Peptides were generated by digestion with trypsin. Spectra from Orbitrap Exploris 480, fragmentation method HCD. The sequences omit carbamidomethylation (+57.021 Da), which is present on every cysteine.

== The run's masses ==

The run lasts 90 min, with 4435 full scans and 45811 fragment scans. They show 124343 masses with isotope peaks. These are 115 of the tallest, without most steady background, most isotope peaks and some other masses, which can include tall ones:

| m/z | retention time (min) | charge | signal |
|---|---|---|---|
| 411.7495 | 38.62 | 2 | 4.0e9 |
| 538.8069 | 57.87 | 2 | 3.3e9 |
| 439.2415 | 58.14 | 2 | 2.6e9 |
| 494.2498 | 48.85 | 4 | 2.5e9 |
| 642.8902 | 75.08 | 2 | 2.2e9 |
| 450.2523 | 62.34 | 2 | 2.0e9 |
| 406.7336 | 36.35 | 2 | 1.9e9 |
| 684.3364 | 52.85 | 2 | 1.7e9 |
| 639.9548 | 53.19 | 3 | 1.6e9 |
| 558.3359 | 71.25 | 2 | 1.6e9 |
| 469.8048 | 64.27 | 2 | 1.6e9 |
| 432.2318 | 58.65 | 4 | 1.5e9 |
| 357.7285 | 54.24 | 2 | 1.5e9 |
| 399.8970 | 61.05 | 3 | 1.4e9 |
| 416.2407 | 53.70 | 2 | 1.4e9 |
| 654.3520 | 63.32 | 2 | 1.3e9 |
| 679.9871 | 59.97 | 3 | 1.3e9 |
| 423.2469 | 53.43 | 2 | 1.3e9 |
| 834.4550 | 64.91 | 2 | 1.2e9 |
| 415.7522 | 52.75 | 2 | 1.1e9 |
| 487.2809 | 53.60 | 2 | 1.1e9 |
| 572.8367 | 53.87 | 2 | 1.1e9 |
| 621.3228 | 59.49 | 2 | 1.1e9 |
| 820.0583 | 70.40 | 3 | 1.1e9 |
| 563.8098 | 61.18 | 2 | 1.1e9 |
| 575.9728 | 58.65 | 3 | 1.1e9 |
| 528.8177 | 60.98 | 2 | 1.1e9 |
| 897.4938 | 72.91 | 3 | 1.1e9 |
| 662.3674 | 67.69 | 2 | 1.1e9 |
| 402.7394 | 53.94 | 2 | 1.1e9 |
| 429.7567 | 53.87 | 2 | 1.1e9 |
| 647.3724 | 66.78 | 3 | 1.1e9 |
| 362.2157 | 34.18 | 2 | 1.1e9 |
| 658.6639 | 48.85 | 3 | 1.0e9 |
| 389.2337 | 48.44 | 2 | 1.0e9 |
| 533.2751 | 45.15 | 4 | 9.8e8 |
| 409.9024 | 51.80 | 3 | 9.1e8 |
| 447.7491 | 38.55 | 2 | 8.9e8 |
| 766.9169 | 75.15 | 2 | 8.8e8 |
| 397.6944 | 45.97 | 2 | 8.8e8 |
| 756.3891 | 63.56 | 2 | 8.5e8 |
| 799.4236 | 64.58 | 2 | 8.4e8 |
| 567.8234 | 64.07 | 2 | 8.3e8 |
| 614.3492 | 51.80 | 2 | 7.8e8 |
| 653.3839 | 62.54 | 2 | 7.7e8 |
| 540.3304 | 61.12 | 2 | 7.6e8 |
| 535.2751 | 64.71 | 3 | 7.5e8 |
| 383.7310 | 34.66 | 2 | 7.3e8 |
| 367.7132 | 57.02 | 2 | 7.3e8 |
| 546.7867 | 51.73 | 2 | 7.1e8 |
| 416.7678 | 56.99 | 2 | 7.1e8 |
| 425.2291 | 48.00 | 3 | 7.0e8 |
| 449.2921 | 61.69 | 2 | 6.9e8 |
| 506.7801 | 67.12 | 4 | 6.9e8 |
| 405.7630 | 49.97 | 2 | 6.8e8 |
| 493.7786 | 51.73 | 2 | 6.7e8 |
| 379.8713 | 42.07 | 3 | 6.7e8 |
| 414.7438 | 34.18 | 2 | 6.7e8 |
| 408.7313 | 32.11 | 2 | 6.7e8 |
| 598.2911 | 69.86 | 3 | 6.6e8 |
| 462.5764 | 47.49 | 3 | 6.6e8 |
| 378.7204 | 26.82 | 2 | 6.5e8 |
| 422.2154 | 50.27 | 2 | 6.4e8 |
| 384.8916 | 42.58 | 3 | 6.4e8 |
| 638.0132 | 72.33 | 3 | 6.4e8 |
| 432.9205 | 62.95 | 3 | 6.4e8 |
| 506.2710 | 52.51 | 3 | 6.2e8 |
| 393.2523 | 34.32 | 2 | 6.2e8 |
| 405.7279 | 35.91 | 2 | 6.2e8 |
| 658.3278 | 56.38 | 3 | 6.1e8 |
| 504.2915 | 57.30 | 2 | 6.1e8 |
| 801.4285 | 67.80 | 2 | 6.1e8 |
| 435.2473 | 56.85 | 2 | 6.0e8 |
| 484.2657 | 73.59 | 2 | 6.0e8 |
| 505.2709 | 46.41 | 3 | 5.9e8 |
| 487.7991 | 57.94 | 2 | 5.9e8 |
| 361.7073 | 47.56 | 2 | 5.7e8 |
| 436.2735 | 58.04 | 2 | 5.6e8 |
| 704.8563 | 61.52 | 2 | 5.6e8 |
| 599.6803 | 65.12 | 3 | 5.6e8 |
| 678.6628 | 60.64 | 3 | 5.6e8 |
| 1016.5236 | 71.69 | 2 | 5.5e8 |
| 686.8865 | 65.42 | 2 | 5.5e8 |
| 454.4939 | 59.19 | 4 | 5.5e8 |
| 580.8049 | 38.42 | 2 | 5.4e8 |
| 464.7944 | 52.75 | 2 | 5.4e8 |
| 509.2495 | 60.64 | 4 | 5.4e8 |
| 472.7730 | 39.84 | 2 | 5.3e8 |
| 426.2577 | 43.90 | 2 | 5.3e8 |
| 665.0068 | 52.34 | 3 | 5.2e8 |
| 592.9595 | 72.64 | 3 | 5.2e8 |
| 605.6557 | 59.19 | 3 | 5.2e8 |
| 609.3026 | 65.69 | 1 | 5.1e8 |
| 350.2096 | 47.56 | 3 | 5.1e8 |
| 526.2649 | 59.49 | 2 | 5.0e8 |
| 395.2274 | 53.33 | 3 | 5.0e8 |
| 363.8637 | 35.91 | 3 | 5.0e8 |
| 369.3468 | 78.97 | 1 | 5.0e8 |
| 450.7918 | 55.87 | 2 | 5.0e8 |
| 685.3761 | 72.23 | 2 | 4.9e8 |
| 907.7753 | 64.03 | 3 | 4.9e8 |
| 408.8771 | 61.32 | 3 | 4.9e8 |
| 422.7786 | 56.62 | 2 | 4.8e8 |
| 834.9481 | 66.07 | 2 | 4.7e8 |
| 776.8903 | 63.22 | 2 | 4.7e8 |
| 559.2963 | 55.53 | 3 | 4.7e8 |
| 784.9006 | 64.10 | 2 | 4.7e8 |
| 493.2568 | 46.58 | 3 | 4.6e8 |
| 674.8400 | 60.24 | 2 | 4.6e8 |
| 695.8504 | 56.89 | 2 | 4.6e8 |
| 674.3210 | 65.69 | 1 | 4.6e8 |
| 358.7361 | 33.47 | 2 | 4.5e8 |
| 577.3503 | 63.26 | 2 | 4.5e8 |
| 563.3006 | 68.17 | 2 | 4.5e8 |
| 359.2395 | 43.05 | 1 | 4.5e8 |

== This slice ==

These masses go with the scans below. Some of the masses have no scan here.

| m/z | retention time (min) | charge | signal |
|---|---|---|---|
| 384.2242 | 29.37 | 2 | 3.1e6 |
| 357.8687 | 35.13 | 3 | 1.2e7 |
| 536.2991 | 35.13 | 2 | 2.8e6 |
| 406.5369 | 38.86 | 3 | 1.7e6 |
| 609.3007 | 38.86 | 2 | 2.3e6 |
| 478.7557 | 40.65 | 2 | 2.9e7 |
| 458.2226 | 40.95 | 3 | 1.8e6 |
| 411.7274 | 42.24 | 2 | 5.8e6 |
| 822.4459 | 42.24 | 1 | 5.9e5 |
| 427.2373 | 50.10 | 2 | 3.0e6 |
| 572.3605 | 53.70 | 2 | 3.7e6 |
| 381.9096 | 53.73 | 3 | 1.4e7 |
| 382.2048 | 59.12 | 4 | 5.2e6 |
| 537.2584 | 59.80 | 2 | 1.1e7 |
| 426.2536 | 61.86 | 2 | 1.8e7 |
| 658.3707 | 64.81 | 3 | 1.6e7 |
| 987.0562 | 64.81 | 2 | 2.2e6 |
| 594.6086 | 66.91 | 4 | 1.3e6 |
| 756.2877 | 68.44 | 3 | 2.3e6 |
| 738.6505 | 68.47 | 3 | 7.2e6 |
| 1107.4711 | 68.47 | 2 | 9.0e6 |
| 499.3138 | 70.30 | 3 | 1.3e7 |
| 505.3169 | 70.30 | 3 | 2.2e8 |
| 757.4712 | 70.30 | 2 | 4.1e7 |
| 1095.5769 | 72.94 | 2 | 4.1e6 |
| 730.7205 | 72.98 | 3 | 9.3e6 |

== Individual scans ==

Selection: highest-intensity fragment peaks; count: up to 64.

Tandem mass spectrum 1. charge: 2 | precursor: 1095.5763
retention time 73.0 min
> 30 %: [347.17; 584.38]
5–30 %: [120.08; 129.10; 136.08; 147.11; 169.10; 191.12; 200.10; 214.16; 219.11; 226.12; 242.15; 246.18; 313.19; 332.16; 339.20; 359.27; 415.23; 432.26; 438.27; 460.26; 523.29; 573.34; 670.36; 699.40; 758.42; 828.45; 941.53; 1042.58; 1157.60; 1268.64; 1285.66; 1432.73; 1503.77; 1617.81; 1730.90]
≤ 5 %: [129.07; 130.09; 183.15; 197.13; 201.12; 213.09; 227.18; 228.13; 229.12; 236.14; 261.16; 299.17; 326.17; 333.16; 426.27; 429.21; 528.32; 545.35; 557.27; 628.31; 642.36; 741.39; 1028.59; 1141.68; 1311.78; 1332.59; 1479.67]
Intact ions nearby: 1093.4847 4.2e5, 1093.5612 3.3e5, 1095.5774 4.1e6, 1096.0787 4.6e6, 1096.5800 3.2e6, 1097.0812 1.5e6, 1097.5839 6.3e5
Fragment ions: 147.11 -> y1 +K, 246.18 -> y2 +V, 359.27 -> y3 +I, 584.38 -> y5 +PQ, 699.40 -> y6 +D, 828.45 -> y7 +E, 941.53 -> y8 +I, 1042.58 -> y9 +T, 1157.60 -> y10 +D, 1285.66 -> y11 +Q, 1432.73 -> y12 +F, 1503.77 -> y13 +A, 1617.81 -> y14 +N, 1730.90 -> y15 +L, 219.11 -> b2 +FA, 347.17 -> b3 +Q, 460.26 -> b4 +I, 573.34 -> b5 +L, 758.42 -> b7 +NA, 129.10 -> y1-H2O, 130.09 -> y1-NH3, 1268.64 -> y11-NH3, 670.36 -> b6-NH3, 741.39 -> b7-NH3, 191.12 -> a2, 432.26 -> a4, 545.35 -> a5, 200.10 -> internal-AQ, 213.09 -> internal-DP, 214.16 -> internal-QI-CO, 226.12 -> internal-PQ, 227.18 -> internal-IL, 228.13 -> internal-LN, 242.15 -> internal-QI, 299.17 -> internal-LNA, 313.19 -> internal-AQI, 333.16 -> internal-NAF, 339.20 -> internal-PQI, 426.27 -> internal-AQIL, 438.27 -> internal-PQIV, 120.08 -> Imm-F
Matches:
1. FAQILNAFQDTIEDPQIVK [confident]

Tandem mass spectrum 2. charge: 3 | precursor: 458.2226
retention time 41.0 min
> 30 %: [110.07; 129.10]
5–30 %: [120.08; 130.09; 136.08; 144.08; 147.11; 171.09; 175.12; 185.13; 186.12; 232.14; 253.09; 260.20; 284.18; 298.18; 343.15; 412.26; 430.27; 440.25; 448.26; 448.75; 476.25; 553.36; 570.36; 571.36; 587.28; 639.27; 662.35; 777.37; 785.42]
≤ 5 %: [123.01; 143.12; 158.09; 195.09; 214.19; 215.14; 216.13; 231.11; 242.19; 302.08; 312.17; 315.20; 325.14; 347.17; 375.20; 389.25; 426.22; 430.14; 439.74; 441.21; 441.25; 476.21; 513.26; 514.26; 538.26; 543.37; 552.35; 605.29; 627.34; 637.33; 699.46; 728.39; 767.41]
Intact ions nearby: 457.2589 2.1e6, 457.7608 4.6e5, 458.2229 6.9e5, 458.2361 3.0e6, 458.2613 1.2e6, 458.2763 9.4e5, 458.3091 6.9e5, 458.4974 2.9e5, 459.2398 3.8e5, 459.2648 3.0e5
Fragment ions: 175.12 -> y1 +R, 375.20 -> y3 +AE, 476.25 -> y4 +T, 605.29 -> y5 +E, 538.26 -> b5, 637.33 -> b6 +V, 158.09 -> y1-NH3, 587.28 -> y5-H2O, 110.07 -> Imm-H
Matches:
1. LSHAEVMETAER [confident]

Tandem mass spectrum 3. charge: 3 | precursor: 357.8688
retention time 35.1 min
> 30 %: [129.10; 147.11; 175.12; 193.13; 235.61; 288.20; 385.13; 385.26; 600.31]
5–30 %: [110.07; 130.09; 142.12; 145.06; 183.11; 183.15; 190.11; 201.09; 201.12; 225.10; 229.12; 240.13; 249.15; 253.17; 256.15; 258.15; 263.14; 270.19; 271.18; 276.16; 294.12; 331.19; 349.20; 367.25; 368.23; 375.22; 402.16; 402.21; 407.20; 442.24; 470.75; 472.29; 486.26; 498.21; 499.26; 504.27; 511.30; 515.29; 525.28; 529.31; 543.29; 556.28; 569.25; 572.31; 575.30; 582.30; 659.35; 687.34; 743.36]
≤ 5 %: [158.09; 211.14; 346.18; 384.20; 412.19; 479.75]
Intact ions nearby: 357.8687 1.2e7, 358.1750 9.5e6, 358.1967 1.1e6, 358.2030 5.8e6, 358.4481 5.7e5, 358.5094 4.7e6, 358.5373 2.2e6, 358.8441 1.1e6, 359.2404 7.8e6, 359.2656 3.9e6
Fragment ions: 175.12 -> y1 +R, 288.20 -> y2 +I, 385.26 -> y3 +P, 193.13 -> y3 2+, 472.29 -> y4 +S, 529.31 -> y5 +G, 479.75 -> y9 2+, 270.19 -> b2 +IR, 442.24 -> b4 +DG, 543.29 -> b5 +T, 600.31 -> b6 +G, 687.34 -> b7 +S, 158.09 -> y1-NH3, 271.18 -> y2-NH3, 367.25 -> y3-H2O, 368.23 -> y3-NH3, 511.30 -> y5-H2O, 256.15 -> y5-H2O 2+, 470.75 -> y9-H2O 2+, 253.17 -> b2-NH3, 525.28 -> b5-H2O, 263.14 -> b5-H2O 2+, 582.30 -> b6-H2O, 515.29 -> a5, 572.31 -> a6, 659.35 -> a7, 145.06 -> internal-GS, 183.15 -> internal-PI-CO, 211.14 -> internal-PI
Matches:
1. IRDGTGSPIR [confident]

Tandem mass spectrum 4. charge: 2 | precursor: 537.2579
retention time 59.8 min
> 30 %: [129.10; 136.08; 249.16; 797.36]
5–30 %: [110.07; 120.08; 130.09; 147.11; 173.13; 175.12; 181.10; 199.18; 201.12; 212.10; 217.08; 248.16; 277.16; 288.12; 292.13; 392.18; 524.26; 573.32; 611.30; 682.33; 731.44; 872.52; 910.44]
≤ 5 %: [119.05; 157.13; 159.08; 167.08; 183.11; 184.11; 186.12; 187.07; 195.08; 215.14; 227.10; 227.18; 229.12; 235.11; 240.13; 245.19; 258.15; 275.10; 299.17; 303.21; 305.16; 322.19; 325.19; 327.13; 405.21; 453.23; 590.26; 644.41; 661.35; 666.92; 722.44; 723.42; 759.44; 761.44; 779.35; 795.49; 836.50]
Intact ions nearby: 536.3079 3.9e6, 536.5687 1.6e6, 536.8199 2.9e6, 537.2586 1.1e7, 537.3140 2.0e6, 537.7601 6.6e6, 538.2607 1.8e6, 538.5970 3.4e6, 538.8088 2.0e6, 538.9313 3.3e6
Fragment ions: 175.12 -> y1 +R, 322.19 -> y2 +F, 453.23 -> y3 +M, 524.26 -> y4 +A, 611.30 -> y5 +S, 682.33 -> y6 +A, 797.36 -> y7 +D, 910.44 -> y8 +L, 277.16 -> b2 +YL, 392.18 -> b3 +D, 305.16 -> y2-NH3, 779.35 -> y7-H2O, 249.16 -> a2, 159.08 -> internal-AS, 187.07 -> internal-DA, 201.12 -> internal-LD-CO, 229.12 -> internal-LD, 120.08 -> Imm-F, 136.08 -> Imm-Y
Matches:
1. YLDASAMFR [confident]

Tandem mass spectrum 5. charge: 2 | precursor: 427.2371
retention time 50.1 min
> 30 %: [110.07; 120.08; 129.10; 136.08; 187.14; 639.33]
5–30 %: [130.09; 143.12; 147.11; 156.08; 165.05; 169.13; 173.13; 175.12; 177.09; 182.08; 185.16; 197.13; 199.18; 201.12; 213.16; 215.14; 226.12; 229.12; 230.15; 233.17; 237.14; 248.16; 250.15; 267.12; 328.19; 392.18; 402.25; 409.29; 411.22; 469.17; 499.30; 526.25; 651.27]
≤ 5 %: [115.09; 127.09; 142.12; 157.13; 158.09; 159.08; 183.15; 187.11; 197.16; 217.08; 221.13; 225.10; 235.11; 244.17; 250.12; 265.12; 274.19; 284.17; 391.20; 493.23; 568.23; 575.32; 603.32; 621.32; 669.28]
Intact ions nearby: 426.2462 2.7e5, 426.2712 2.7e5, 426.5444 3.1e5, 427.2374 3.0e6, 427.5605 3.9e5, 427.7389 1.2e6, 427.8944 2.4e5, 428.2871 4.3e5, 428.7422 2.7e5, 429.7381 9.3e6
Fragment ions: 147.11 -> y1 +K, 248.16 -> y2 +T, 411.22 -> y3 +Y, 526.25 -> y4 +D, 639.33 -> y5 +L, 215.14 -> b2 +TI, 129.10 -> y1-H2O, 130.09 -> y1-NH3, 230.15 -> y2-H2O, 621.32 -> y5-H2O, 197.13 -> b2-H2O, 187.14 -> a2, 392.18 -> internal-LDY, 493.23 -> internal-LDYT, 136.08 -> Imm-Y
Matches:
1. TILDYTK [fairly confident]

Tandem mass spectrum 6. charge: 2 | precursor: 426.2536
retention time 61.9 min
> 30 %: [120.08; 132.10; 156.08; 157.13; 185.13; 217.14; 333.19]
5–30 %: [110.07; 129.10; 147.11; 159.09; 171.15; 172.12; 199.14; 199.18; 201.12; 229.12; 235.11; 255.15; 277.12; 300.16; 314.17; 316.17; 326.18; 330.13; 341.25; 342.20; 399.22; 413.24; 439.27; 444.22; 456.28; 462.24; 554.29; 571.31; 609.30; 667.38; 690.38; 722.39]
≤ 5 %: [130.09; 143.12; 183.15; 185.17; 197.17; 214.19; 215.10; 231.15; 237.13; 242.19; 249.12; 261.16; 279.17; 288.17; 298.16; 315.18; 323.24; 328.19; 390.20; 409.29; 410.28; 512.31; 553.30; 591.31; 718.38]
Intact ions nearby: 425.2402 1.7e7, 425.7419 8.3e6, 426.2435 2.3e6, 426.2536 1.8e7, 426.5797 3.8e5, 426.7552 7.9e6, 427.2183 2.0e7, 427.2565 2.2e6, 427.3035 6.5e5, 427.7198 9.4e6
Fragment ions: 156.08 -> y1 +H, 255.15 -> y2 +V, 326.18 -> y3 +A, 439.27 -> y4 +L, 554.29 -> y5 +D, 667.38 -> y6 +L, 185.13 -> b2 +AL, 413.24 -> b4 +LD, 237.13 -> y2-H2O, 157.13 -> a2, 300.16 -> internal-DLA, 342.20 -> internal-LLD, 399.22 -> internal-DLAV, 110.07 -> Imm-H
Matches:
1. ALLDLAVH [confident]

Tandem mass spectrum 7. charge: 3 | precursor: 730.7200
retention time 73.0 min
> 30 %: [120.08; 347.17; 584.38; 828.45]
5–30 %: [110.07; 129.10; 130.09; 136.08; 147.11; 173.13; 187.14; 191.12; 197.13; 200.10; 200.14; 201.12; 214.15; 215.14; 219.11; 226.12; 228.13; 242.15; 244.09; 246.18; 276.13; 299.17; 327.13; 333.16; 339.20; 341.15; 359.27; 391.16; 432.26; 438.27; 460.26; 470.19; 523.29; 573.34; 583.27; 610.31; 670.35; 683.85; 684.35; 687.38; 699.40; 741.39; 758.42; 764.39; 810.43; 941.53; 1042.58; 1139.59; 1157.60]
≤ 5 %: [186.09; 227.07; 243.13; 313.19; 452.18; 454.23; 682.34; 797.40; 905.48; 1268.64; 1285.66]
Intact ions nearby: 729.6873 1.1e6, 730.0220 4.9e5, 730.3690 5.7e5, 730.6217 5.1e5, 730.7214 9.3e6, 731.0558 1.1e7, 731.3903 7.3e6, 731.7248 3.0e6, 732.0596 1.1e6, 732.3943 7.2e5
The same neutral mass as scan 1, in a different charge state and at about the same time. Shared peaks include that scan's y3, y5, y6, y7, y8, y9, y10 and y11.
Fragment ions: 147.11 -> y1 +K, 246.18 -> y2 +V, 359.27 -> y3 +I, 584.38 -> y5 +PQ, 699.40 -> y6 +D, 828.45 -> y7 +E, 941.53 -> y8 +I, 1042.58 -> y9 +T, 1157.60 -> y10 +D, 1285.66 -> y11 +Q, 219.11 -> b2 +FA, 347.17 -> b3 +Q, 460.26 -> b4 +I, 573.34 -> b5 +L, 687.38 -> b6 +N, 758.42 -> b7 +A, 905.48 -> b8 +F, 129.10 -> y1-H2O, 130.09 -> y1-NH3, 810.43 -> y7-H2O, 1139.59 -> y10-H2O, 1268.64 -> y11-NH3, 670.35 -> b6-NH3, 741.39 -> b7-NH3, 191.12 -> a2, 432.26 -> a4, 186.09 -> internal-NA, 187.14 -> internal-TI-CO, 197.13 -> internal-TI-H2O, 200.10 -> internal-AQ, 200.14 -> internal-LN-CO, 214.15 -> internal-QI-CO, 215.14 -> internal-TI, 226.12 -> internal-PQ, 228.13 -> internal-LN, 242.15 -> internal-QI, 243.13 -> internal-IE, 244.09 -> internal-QD, 276.13 -> internal-FQ, 299.17 -> internal-LNA, 313.19 -> internal-AQI, 333.16 -> internal-NAF, 339.20 -> internal-PQI, 341.15 -> internal-DPQ, 391.16 -> internal-FQD, 438.27 -> internal-PQIV, 454.23 -> internal-DPQI, 470.19 -> internal-EDPQ, 120.08 -> Imm-F
Matches:
1. FAQILNAFQDTIEDPQIVK [confident]

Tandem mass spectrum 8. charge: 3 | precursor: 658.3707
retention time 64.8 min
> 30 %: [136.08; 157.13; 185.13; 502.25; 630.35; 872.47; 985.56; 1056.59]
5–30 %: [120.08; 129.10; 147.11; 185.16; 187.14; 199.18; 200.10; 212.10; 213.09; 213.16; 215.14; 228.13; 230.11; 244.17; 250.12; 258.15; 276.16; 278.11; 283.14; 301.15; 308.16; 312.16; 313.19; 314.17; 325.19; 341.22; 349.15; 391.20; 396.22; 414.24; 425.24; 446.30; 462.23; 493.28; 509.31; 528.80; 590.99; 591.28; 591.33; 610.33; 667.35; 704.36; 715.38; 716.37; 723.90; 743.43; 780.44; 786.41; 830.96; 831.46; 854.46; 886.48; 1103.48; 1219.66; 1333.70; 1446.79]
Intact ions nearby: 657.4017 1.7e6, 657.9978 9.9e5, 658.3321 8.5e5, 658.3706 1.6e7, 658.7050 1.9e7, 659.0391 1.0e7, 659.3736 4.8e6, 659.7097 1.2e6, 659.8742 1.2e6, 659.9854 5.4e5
Fragment ions: 147.11 -> y1 +K, 276.16 -> y2 +E, 502.25 -> y4 +PE, 630.35 -> y5 +K, 743.43 -> y6 +L, 872.47 -> y7 +E, 985.56 -> y8 +I, 493.28 -> y8 2+, 1056.59 -> y9 +A, 528.80 -> y9 2+, 1219.66 -> y10 +Y, 610.33 -> y10 2+, 1333.70 -> y11 +N, 667.35 -> y11 2+, 1446.79 -> y12 +I, 723.90 -> y12 2+, 780.44 -> y13 2+ +I, 830.96 -> y14 2+ +T, 185.13 -> b2 +LA, 313.19 -> b3 +Q, 414.24 -> b4 +T, 129.10 -> y1-H2O, 258.15 -> y2-H2O, 854.46 -> y7-H2O, 715.38 -> y12-NH3 2+, 886.48 -> y15-NH3 2+, 396.22 -> b4-H2O, 509.31 -> b5-H2O, 157.13 -> a2, 187.14 -> internal-TI-CO, 200.10 -> internal-AQ, 212.10 -> internal-QT-H2O, 215.14 -> internal-TI, 228.13 -> internal-IN, 230.11 -> internal-QT, 250.12 -> internal-NY-CO, 278.11 -> internal-NY, 283.14 -> internal-AQT-H2O, 301.15 -> internal-AQT, 314.17 -> internal-AIE, 341.22 -> internal-IIN, 349.15 -> internal-NYA, 391.20 -> internal-INY, 462.23 -> internal-INYA, 136.08 -> Imm-Y, 831.46 -> y14 2+ 13C
Matches:
1. LAQTIINYAIELKPEEK [confident]

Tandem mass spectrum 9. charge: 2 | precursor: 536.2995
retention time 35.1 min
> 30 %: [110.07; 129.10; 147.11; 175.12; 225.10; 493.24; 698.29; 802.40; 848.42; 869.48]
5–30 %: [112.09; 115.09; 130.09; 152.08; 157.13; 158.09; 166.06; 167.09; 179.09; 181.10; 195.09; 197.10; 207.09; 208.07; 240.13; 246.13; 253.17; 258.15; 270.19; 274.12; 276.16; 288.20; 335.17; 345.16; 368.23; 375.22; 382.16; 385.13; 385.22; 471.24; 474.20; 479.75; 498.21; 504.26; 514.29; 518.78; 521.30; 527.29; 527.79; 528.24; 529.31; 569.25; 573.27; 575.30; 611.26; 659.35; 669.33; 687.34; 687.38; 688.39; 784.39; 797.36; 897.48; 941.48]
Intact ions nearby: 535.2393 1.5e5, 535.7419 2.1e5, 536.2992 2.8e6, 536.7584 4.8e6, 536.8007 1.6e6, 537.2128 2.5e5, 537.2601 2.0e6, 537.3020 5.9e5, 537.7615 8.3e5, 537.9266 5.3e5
The same neutral mass as scan 3, at another charge and at about the same time. Shared peaks include that scan's b2, b7, y1, y2, y5 and y9 2+.
Fragment ions: 175.12 -> y1 +R, 288.20 -> y2 +I, 529.31 -> y5 +GSP, 687.38 -> y7 +GT, 802.40 -> y8 +D, 479.75 -> y9 2+ +R, 270.19 -> b2 +IR, 385.22 -> b3 +D, 687.34 -> b7, 784.39 -> b8 +P, 897.48 -> b9 +I, 158.09 -> y1-NH3, 368.23 -> y3-NH3, 941.48 -> y9-NH3, 471.24 -> y9-NH3 2+, 253.17 -> b2-NH3, 669.33 -> b7-H2O, 335.17 -> b7-H2O 2+, 659.35 -> a7, 869.48 -> a9, 527.29 -> p-H2O 2+, 527.79 -> p-NH3 2+, 112.09 -> Imm-R-NH3
Matches:
1. IRDGTGSPIR [confident]
Further peaks fit a co-eluting peptide: SHCIAEVEK (2+), giving 147.11 -> y1, 225.10 -> b2, 276.16 -> y2, 375.22 -> y3, 385.13 -> b3, 498.21 -> b4, 504.26 -> y4, 569.25 -> b5, 575.30 -> y5, 698.29 -> b6, 797.36 -> b7, 848.42 -> y7

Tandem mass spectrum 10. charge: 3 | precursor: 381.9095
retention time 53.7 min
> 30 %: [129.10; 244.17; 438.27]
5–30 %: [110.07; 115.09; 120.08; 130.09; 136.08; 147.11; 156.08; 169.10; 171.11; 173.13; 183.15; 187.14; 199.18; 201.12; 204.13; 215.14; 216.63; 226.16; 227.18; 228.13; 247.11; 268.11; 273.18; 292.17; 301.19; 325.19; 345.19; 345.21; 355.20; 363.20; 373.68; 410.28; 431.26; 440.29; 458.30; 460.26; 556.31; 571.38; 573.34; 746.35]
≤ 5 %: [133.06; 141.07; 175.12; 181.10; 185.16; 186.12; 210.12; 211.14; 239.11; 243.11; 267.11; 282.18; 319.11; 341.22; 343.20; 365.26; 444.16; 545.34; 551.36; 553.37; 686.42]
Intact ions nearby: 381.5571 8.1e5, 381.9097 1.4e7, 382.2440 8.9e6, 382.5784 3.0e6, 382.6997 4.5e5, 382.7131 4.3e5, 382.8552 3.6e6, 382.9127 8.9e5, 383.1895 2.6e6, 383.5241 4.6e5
Fragment ions: 147.11 -> y1 +K, 244.17 -> y2 +P, 345.21 -> y3 +T, 458.30 -> y4 +L, 571.38 -> y5 +L, 292.17 -> b2 +YK, 363.20 -> b3 +A, 460.26 -> b4 +P, 573.34 -> b5 +I, 686.42 -> b6 +L, 129.10 -> y1-H2O, 130.09 -> y1-NH3, 226.16 -> y2-H2O, 440.29 -> y4-H2O, 553.37 -> y5-H2O, 345.19 -> b3-H2O, 556.31 -> b5-NH3, 545.34 -> a5, 169.10 -> internal-AP, 183.15 -> internal-PI-CO, 187.14 -> internal-LT-CO, 199.18 -> internal-IL-CO, 211.14 -> internal-PI, 215.14 -> internal-LT, 227.18 -> internal-IL, 282.18 -> internal-API, 410.28 -> internal-KAPI, 136.08 -> Imm-Y
Matches:
1. YKAPILLTPK [confident]

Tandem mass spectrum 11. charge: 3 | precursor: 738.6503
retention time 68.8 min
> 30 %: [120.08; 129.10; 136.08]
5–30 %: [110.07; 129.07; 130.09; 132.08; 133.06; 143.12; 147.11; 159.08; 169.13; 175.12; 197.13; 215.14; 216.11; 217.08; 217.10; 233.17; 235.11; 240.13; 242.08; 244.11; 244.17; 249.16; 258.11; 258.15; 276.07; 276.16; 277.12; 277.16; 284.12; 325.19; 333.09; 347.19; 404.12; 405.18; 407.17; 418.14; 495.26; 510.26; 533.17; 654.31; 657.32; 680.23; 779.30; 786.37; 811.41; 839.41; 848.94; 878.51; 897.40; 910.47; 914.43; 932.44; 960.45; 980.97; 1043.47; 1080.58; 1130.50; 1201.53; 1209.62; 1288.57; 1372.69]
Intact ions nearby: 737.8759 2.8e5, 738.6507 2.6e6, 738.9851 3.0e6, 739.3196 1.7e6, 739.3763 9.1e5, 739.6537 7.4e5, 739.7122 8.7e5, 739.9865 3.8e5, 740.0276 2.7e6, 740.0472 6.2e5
Fragment ions: 147.11 -> y1 +K, 276.16 -> y2 +E, 347.19 -> y3 +A, 510.26 -> y4 +Y, 657.32 -> y5 +F, 786.37 -> y6 +E, 914.43 -> y7 +Q, 1043.47 -> y8 +E, 1130.50 -> y9 +S, 1201.53 -> y10 +A, 1288.57 -> y11 +S, 276.07 -> b2 +DC, 333.09 -> b3 +G, 404.12 -> b4 +A, 533.17 -> b5 +E, 680.23 -> b6 +F, 779.30 -> b7 +V, 129.10 -> y1-H2O, 130.09 -> y1-NH3, 258.15 -> y2-H2O, 897.40 -> y7-NH3, 129.07 -> internal-GA, 159.08 -> internal-SA, 217.08 -> internal-SE, 217.10 -> internal-FS-H2O, 235.11 -> internal-FS, 258.11 -> internal-EQ, 277.12 -> internal-EF, 405.18 -> internal-QEF, 418.14 -> internal-CGAE, 120.08 -> Imm-F, 136.08 -> Imm-Y
Matches:
1. DCGAEFVFSASEQEFYAEK [confident]

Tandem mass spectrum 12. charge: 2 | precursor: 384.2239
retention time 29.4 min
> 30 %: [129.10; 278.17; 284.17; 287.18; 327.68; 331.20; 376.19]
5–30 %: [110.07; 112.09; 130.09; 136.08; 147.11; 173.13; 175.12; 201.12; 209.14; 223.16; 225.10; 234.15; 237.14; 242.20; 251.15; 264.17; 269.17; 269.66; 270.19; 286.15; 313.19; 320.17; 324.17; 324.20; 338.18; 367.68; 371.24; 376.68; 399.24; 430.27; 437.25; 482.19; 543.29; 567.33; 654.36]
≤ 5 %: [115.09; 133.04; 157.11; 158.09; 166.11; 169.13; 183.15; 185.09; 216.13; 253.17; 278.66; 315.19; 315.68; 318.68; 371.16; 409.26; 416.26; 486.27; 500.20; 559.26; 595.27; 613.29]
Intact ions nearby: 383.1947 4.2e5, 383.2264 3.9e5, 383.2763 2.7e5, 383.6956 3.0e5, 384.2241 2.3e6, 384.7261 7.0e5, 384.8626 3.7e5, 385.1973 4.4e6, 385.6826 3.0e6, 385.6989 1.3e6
Fragment ions: 147.11 -> y1 +K, 234.15 -> y2 +S, 331.20 -> y3 +P, 430.27 -> y4 +V, 567.33 -> y5 +H, 284.17 -> y5 2+, 654.36 -> y6 +S, 327.68 -> y6 2+, 201.12 -> b2 +IS, 338.18 -> b3 +H, 437.25 -> b4 +V, 129.10 -> y1-H2O, 130.09 -> y1-NH3, 216.13 -> y2-H2O, 313.19 -> y3-H2O, 318.68 -> y6-H2O 2+, 320.17 -> b3-H2O, 173.13 -> a2, 409.26 -> a4, 324.17 -> internal-SHV, 110.07 -> Imm-H
Matches:
1. ISHVPSK [confident]

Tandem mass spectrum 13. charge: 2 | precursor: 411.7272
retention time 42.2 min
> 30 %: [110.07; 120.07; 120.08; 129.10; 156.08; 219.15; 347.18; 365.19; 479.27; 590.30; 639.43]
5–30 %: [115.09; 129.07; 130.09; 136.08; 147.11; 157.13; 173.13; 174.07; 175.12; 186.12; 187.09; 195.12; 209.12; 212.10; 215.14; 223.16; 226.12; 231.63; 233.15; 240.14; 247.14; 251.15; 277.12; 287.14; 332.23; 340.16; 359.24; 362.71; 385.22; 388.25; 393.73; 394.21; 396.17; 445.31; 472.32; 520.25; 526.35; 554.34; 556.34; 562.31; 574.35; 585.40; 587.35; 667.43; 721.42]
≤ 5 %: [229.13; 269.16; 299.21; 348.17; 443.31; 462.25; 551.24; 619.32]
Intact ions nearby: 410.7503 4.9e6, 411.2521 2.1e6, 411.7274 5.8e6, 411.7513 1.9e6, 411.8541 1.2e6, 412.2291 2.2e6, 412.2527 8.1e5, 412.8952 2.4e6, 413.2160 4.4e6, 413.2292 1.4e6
Fragment ions: 120.07 -> y1 +T, 233.15 -> y2 +L, 251.15 -> b2 +HI, 365.19 -> b3 +N, 462.25 -> b4 +P, 231.63 -> b4 2+, 590.30 -> b5 +Q, 215.14 -> y2-H2O, 347.18 -> b3-H2O, 348.17 -> b3-NH3, 287.14 -> b5-NH3 2+, 223.16 -> a2, 562.31 -> a5, 340.16 -> internal-NPQ, 110.07 -> Imm-H
Matches:
1. HINPQLT [fairly confident]

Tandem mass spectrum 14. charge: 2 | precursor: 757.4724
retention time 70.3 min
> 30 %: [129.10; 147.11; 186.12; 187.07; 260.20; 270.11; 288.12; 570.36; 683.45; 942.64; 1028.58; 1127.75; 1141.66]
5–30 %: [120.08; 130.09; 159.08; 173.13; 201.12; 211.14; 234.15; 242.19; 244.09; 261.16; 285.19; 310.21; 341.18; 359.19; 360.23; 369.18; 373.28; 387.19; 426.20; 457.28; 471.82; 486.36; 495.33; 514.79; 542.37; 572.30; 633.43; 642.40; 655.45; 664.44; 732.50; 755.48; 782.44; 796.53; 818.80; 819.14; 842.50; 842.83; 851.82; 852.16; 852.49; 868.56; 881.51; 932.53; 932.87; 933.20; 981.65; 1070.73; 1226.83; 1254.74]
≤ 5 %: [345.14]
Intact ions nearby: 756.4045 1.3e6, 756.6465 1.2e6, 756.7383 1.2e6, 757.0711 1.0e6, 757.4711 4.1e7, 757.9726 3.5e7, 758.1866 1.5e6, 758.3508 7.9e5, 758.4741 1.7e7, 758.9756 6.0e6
Fragment ions: 147.11 -> y1 +K, 260.20 -> y2 +L, 373.28 -> y3 +I, 486.36 -> y4 +L, 633.43 -> y5 +F, 732.50 -> y6 +V, 942.64 -> y8 +PL, 471.82 -> y8 2+, 1070.73 -> y9 +K, 1127.75 -> y10 +G, 1226.83 -> y11 +V, 664.44 -> y12 2+ +T, 187.07 -> b2 +GE, 288.12 -> b3 +T, 387.19 -> b4 +V, 572.30 -> b6 +GK, 782.44 -> b8 +PL, 881.51 -> b9 +V, 1028.58 -> b10 +F, 514.79 -> b10 2+, 1141.66 -> b11 +L, 1254.74 -> b12 +I, 129.10 -> y1-H2O, 130.09 -> y1-NH3, 242.19 -> y2-H2O, 270.11 -> b3-H2O, 369.18 -> b4-H2O, 426.20 -> b5-H2O, 159.08 -> a2, 359.19 -> a4, 173.13 -> internal-TV-CO, 186.12 -> internal-GK, 201.12 -> internal-TV, 211.14 -> internal-PL, 261.16 -> internal-FL, 285.19 -> internal-VGK, 310.21 -> internal-PLV, 360.23 -> internal-LVF, 457.28 -> internal-PLVF, 570.36 -> internal-PLVFL, 683.45 -> internal-PLVFLI, 120.08 -> Imm-F
Matches:
1. GETVGKPLVFLILK [confident]

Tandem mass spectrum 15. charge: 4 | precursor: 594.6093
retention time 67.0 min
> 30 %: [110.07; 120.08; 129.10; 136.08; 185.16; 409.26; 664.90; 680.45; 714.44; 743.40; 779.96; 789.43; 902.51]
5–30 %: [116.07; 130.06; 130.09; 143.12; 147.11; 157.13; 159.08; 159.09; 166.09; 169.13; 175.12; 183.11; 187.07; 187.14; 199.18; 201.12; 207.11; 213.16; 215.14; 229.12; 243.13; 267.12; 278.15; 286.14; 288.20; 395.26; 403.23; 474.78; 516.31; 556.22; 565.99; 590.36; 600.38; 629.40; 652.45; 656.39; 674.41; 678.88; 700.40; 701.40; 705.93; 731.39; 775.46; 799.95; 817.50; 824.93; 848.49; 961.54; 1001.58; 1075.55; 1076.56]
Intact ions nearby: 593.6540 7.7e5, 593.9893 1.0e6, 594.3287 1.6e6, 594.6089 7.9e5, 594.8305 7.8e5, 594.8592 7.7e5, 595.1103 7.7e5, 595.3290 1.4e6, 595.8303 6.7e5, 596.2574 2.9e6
Fragment ions: none
Matches: no confident match

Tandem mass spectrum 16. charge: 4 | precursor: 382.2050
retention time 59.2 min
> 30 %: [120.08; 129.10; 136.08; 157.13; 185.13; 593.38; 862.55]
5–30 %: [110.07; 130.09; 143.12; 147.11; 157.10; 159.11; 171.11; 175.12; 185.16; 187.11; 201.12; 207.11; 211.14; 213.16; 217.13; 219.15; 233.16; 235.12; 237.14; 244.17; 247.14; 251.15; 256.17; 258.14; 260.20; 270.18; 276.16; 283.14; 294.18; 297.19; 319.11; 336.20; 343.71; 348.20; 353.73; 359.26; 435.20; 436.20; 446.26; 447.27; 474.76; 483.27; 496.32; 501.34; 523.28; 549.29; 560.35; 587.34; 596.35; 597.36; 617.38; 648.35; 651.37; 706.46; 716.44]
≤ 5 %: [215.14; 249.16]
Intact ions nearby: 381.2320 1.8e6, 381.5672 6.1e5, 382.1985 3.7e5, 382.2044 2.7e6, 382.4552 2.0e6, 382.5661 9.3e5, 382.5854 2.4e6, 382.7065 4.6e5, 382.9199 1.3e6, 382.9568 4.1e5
Fragment ions: 147.11 -> y1 +K, 587.34 -> y4 +HFR, 294.18 -> y4 2+, 343.71 -> y5 2+ +V, 474.76 -> y7 2+ +FD, 523.28 -> y8 2+ +P, 247.14 -> b2 +VF, 129.10 -> y1-H2O, 130.09 -> y1-NH3, 217.13 -> y3-NH3 2+, 219.15 -> a2, 110.07 -> Imm-H, 120.08 -> Imm-F, 136.08 -> Imm-Y
Matches:
1. VFYAPFDVHFRK [confident]

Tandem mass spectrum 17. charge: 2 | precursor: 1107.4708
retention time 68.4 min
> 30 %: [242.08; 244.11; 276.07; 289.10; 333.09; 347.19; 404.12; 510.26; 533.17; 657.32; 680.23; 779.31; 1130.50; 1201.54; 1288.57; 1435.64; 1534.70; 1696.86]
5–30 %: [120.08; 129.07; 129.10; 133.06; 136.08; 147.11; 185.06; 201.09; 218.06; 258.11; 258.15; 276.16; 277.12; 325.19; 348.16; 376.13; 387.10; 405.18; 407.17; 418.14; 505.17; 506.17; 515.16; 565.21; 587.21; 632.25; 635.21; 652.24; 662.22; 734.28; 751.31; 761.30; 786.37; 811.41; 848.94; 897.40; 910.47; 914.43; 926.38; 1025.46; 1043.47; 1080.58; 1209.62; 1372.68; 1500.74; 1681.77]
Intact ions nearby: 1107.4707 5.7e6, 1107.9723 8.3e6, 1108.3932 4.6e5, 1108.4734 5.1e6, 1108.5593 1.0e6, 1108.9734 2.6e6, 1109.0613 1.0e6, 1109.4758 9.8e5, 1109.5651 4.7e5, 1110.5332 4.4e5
The same neutral mass as scan 11, in a different charge state and at about the same time. Recurring here: that scan's y4, y5, y6, y7, y8, y9, y10 and y11.
Fragment ions: 147.11 -> y1 +K, 276.16 -> y2 +E, 347.19 -> y3 +A, 510.26 -> y4 +Y, 657.32 -> y5 +F, 786.37 -> y6 +E, 914.43 -> y7 +Q, 1043.47 -> y8 +E, 1130.50 -> y9 +S, 1201.54 -> y10 +A, 1288.57 -> y11 +S, 1435.64 -> y12 +F, 1534.70 -> y13 +V, 1681.77 -> y14 +F, 276.07 -> b2 +DC, 333.09 -> b3 +G, 404.12 -> b4 +A, 533.17 -> b5 +E, 680.23 -> b6 +F, 779.31 -> b7 +V, 129.10 -> y1-H2O, 258.15 -> y2-H2O, 897.40 -> y7-NH3, 1025.46 -> y8-H2O, 515.16 -> b5-H2O, 662.22 -> b6-H2O, 376.13 -> a4, 505.17 -> a5, 652.24 -> a6, 751.31 -> a7, 129.07 -> internal-GA, 201.09 -> internal-AE, 218.06 -> internal-CG, 258.11 -> internal-EQ, 277.12 -> internal-EF, 289.10 -> internal-CGA, 348.16 -> internal-AEF, 405.18 -> internal-QEF, 418.14 -> internal-CGAE, 120.08 -> Imm-F, 136.08 -> Imm-Y
Matches:
1. DCGAEFVFSASEQEFYAEK [confident]

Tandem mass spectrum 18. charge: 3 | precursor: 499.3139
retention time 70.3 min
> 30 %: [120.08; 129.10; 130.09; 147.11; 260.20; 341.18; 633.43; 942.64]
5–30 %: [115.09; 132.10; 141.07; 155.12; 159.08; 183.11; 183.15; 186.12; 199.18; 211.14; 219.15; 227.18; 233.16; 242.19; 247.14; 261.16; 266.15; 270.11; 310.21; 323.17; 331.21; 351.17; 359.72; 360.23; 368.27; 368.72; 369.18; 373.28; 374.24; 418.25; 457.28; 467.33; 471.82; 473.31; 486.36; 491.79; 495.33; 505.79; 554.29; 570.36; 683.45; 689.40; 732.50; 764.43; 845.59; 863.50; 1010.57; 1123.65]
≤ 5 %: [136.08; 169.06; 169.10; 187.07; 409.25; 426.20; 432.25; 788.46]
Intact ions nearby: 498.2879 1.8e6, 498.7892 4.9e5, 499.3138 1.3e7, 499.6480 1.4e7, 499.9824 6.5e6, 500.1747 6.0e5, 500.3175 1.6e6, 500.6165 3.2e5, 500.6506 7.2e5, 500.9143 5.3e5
Compared with scan 14, the neutral mass is about 18.01 Da lighter. The peaks in common include scan 14's y1, y2, y3, y4, y5, y6, y8 and y8 2+. Moved by the same mass: that scan's b3 to 270.11, b4 to 369.18, b6 to 554.29, b8 to 764.43, b9 to 863.50.
Fragment ions: 147.11 -> y1 +K, 260.20 -> y2 +L, 373.28 -> y3 +I, 486.36 -> y4 +L, 633.43 -> y5 +F, 732.50 -> y6 +V, 845.59 -> y7 +L, 942.64 -> y8 +P, 471.82 -> y8 2+, 187.07 -> b2 +GE, 270.11 -> b3 +T(-h2o), 369.18 -> b4 +V, 426.20 -> b5 +G, 554.29 -> b6 +K, 764.43 -> b8 +PL, 863.50 -> b9 +V, 432.25 -> b9 2+, 1010.57 -> b10 +F, 505.79 -> b10 2+, 1123.65 -> b11 +L, 129.10 -> y1-H2O, 130.09 -> y1-NH3, 242.19 -> y2-H2O, 169.06 -> b2-H2O, 351.17 -> b4-H2O, 159.08 -> a2, 341.18 -> a4, 155.12 -> internal-T(-h2o)V-CO, 183.11 -> internal-T(-h2o)V, 183.15 -> internal-PL-CO, 186.12 -> internal-GK, 199.18 -> internal-LI-CO, 211.14 -> internal-PL, 219.15 -> internal-VF-CO, 227.18 -> internal-LI, 233.16 -> internal-FL-CO, 247.14 -> internal-VF, 261.16 -> internal-FL, 310.21 -> internal-PLV, 360.23 -> internal-LVF, 374.24 -> internal-FLI, 457.28 -> internal-PLVF, 473.31 -> internal-LVFL, 570.36 -> internal-PLVFL, 683.45 -> internal-PLVFLI, 120.08 -> Imm-F
Matches:
1. GET(-h2o)VGKPLVFLILK [leaning]
2. GE(-h2o)TVGKPLVFLILK [doubtful]
Too few site-determining ions to place the modification firmly.

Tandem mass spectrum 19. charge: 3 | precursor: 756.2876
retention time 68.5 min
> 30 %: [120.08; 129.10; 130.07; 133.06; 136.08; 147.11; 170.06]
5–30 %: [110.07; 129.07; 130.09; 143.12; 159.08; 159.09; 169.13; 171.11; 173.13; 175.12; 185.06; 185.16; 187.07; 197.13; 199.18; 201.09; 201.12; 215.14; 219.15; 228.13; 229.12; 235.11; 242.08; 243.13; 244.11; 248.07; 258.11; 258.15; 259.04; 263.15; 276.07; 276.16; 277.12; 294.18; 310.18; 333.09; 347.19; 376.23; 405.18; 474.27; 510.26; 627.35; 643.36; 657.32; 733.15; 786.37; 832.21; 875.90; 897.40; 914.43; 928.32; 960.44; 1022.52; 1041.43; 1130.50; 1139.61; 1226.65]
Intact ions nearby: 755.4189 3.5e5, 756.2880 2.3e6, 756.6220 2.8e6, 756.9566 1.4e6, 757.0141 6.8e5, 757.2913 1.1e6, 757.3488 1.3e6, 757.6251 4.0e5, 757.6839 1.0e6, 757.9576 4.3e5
Against scan 11, the neutral mass is about 52.91 Da heavier. Shared peaks include scan 11's y1, y2, y3, y4, y5, y6, y7 and y9. Moved by the same mass: that scan's b6 to 733.15, b7 to 832.21.
Fragment ions: 147.11 -> y1 +K, 276.16 -> y2 +E, 347.19 -> y3 +A, 510.26 -> y4 +Y, 657.32 -> y5 +F, 786.37 -> y6 +E, 914.43 -> y7 +Q, 1130.50 -> y9 +SE, 276.07 -> b2 +DC, 333.09 -> b3 +G, 733.15 -> b6 +AE(fe)F, 832.21 -> b7 +V, 129.10 -> y1-H2O, 130.09 -> y1-NH3, 258.15 -> y2-H2O, 897.40 -> y7-NH3, 248.07 -> a2, 405.18 -> internal-QEF, 120.08 -> Imm-F, 136.08 -> Imm-Y
Matches:
1. DCGAEFVFSASEQEFYAEK + an iron(III) ion in place of three protons (+52.911 Da) (site open) [fairly confident]

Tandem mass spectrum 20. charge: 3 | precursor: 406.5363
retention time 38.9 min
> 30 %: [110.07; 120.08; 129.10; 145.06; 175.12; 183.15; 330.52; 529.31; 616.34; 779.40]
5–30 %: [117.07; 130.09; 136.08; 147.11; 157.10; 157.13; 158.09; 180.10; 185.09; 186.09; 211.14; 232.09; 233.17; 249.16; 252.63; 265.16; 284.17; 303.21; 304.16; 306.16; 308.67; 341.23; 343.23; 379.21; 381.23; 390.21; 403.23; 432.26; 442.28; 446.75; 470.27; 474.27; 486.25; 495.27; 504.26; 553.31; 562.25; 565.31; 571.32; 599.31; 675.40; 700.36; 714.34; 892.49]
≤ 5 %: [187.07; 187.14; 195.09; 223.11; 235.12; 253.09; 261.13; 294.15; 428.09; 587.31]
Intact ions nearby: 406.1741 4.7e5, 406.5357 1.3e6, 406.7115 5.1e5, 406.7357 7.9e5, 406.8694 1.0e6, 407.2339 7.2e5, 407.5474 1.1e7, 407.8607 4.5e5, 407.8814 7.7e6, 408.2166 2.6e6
Fragment ions: 175.12 -> y1 +R, 504.26 -> y4 +PTM, 252.63 -> y4 2+, 341.23 -> b3 +RLA, 470.27 -> b4 +E, 599.31 -> b5 +E, 714.34 -> b6 +D, 158.09 -> y1-NH3, 486.25 -> y4-H2O, 442.28 -> a4, 571.32 -> a5
Matches:
1. RLAEEDPTMR [confident]

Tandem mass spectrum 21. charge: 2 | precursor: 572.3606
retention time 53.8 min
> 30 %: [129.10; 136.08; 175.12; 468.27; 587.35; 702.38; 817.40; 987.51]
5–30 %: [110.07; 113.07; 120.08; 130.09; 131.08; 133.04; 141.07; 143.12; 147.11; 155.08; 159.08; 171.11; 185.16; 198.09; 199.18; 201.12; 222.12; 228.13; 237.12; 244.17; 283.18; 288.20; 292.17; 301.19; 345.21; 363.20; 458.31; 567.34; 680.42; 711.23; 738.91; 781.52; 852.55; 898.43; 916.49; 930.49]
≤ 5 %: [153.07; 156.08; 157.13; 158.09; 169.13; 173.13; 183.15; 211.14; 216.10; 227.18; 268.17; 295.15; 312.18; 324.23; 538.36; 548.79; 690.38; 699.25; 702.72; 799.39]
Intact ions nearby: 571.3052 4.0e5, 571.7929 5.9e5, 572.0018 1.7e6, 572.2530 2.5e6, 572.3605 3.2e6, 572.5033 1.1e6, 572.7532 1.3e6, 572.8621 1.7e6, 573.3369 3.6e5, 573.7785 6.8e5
The same neutral mass as scan 10, at another charge and at about the same time. The peaks in common include that scan's b2, b3, y1, y2 and y3.
Fragment ions: 147.11 -> y1 +K, 244.17 -> y2 +P, 345.21 -> y3 +T, 781.52 -> y7, 852.55 -> y8 +A, 292.17 -> b2 +YK, 363.20 -> b3 +A, 129.10 -> y1-H2O, 130.09 -> y1-NH3, 136.08 -> Imm-Y
Matches:
1. YKAPILLTPK [fairly confident]
Further peaks fit a co-eluting peptide: GTGLDDEGLIR (2+), giving 159.08 -> b2, 175.12 -> y1, 216.10 -> b3, 288.20 -> y2, 458.31 -> y4, 587.35 -> y5, 702.38 -> y6, 817.40 -> y7, 930.49 -> y8, 987.51 -> y9

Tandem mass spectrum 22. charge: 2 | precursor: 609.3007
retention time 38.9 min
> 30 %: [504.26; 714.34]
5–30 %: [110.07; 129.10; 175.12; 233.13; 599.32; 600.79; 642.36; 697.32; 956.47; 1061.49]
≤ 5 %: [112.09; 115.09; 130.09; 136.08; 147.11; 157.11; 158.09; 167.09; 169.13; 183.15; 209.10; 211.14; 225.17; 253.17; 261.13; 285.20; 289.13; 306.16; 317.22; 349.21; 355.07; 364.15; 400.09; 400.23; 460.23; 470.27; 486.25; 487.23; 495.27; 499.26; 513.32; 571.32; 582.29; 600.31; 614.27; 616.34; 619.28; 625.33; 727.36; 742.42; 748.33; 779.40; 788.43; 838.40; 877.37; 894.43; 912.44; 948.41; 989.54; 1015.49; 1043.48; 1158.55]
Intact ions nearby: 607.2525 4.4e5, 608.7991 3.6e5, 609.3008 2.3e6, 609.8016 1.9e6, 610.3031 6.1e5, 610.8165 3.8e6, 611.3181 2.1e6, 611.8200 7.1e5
Same neutral mass as scan 20, at another charge and at about the same time. The peaks in common include that scan's b4, b5, b6, y1 and y4.
Fragment ions: 175.12 -> y1 +R, 306.16 -> y2 +M, 504.26 -> y4 +PT, 619.28 -> y5 +D, 748.33 -> y6 +E, 877.37 -> y7 +E, 948.41 -> y8 +A, 1061.49 -> y9 +L, 470.27 -> b4, 599.32 -> b5 +E, 714.34 -> b6 +D, 912.44 -> b8 +PT, 1043.48 -> b9 +M, 157.11 -> y1-H2O, 158.09 -> y1-NH3, 289.13 -> y2-NH3, 486.25 -> y4-H2O, 487.23 -> y4-NH3, 253.17 -> b2-NH3, 582.29 -> b5-NH3, 697.32 -> b6-NH3, 894.43 -> b8-H2O, 571.32 -> a5, 1015.49 -> a9, 600.79 -> p-NH3 2+, 112.09 -> Imm-R-NH3
Matches:
1. RLAEEDPTMR [confident]

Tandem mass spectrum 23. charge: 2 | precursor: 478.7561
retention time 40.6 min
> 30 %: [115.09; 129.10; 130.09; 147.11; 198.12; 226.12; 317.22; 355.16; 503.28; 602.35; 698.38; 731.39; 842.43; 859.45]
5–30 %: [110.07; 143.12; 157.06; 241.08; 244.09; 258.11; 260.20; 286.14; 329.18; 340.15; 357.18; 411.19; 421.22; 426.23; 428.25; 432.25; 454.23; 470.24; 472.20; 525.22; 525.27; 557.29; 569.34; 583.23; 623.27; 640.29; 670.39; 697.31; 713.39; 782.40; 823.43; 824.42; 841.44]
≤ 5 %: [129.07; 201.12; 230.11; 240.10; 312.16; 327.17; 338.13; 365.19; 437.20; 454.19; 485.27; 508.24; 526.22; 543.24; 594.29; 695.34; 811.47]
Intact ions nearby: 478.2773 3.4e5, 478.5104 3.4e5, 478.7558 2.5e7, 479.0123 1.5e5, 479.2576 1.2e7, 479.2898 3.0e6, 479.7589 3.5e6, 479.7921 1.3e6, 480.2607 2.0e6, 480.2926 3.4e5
Fragment ions: 147.11 -> y1 +K, 260.20 -> y2 +L, 317.22 -> y3 +G, 432.25 -> y4 +D, 503.28 -> y5 +A, 602.35 -> y6 +V, 731.39 -> y7 +E, 859.45 -> y8 +Q, 226.12 -> b2 +PQ, 355.16 -> b3 +E, 454.23 -> b4 +V, 640.29 -> b6 +AD, 697.31 -> b7 +G, 129.10 -> y1-H2O, 130.09 -> y1-NH3, 485.27 -> y5-H2O, 713.39 -> y7-H2O, 841.44 -> y8-H2O, 842.43 -> y8-NH3, 421.22 -> y8-H2O 2+, 338.13 -> b3-NH3, 437.20 -> b4-NH3, 508.24 -> b5-NH3, 623.27 -> b6-NH3, 198.12 -> a2, 327.17 -> a3, 426.23 -> a4, 470.24 -> p-NH3 2+, 230.11 -> internal-QE-CO, 240.10 -> internal-QE-H2O, 244.09 -> internal-ADG, 258.11 -> internal-QE, 286.14 -> internal-VAD, 357.18 -> internal-QEV
Matches:
1. PQEVADGLK [confident]

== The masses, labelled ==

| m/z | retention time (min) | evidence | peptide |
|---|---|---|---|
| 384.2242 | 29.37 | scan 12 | ISHVPSK |
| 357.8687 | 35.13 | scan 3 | IRDGTGSPIR |
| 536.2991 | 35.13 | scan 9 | IRDGTGSPIR |
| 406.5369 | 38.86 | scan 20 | RLAEEDPTMR |
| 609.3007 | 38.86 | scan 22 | RLAEEDPTMR |
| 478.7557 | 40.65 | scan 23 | PQEVADGLK |
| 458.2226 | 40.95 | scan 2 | LSHAEVMETAER |
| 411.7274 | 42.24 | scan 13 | HINPQLT |
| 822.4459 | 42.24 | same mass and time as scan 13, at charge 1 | HINPQLT |
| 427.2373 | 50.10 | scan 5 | TILDYTK |
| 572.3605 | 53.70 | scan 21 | YKAPILLTPK |
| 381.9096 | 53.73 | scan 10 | YKAPILLTPK |
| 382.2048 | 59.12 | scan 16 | VFYAPFDVHFRK |
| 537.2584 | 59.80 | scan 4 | YLDASAMFR |
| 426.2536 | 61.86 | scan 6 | ALLDLAVH |
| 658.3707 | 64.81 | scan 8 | LAQTIINYAIELKPEEK |
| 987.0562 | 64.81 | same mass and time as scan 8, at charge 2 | LAQTIINYAIELKPEEK |
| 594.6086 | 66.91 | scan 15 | not assigned |
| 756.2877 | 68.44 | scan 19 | DCGAEFVFSASEQEFYAEK + an iron(III) ion in place of three protons (+52.911 Da) (site open) |
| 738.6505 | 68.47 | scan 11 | DCGAEFVFSASEQEFYAEK |
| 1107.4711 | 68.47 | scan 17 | DCGAEFVFSASEQEFYAEK |
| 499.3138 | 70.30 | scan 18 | GET(-h2o)VGKPLVFLILK (site uncertain) |
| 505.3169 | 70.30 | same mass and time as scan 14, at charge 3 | GETVGKPLVFLILK |
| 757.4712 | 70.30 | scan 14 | GETVGKPLVFLILK |
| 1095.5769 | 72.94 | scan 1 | FAQILNAFQDTIEDPQIVK |
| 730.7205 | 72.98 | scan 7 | FAQILNAFQDTIEDPQIVK |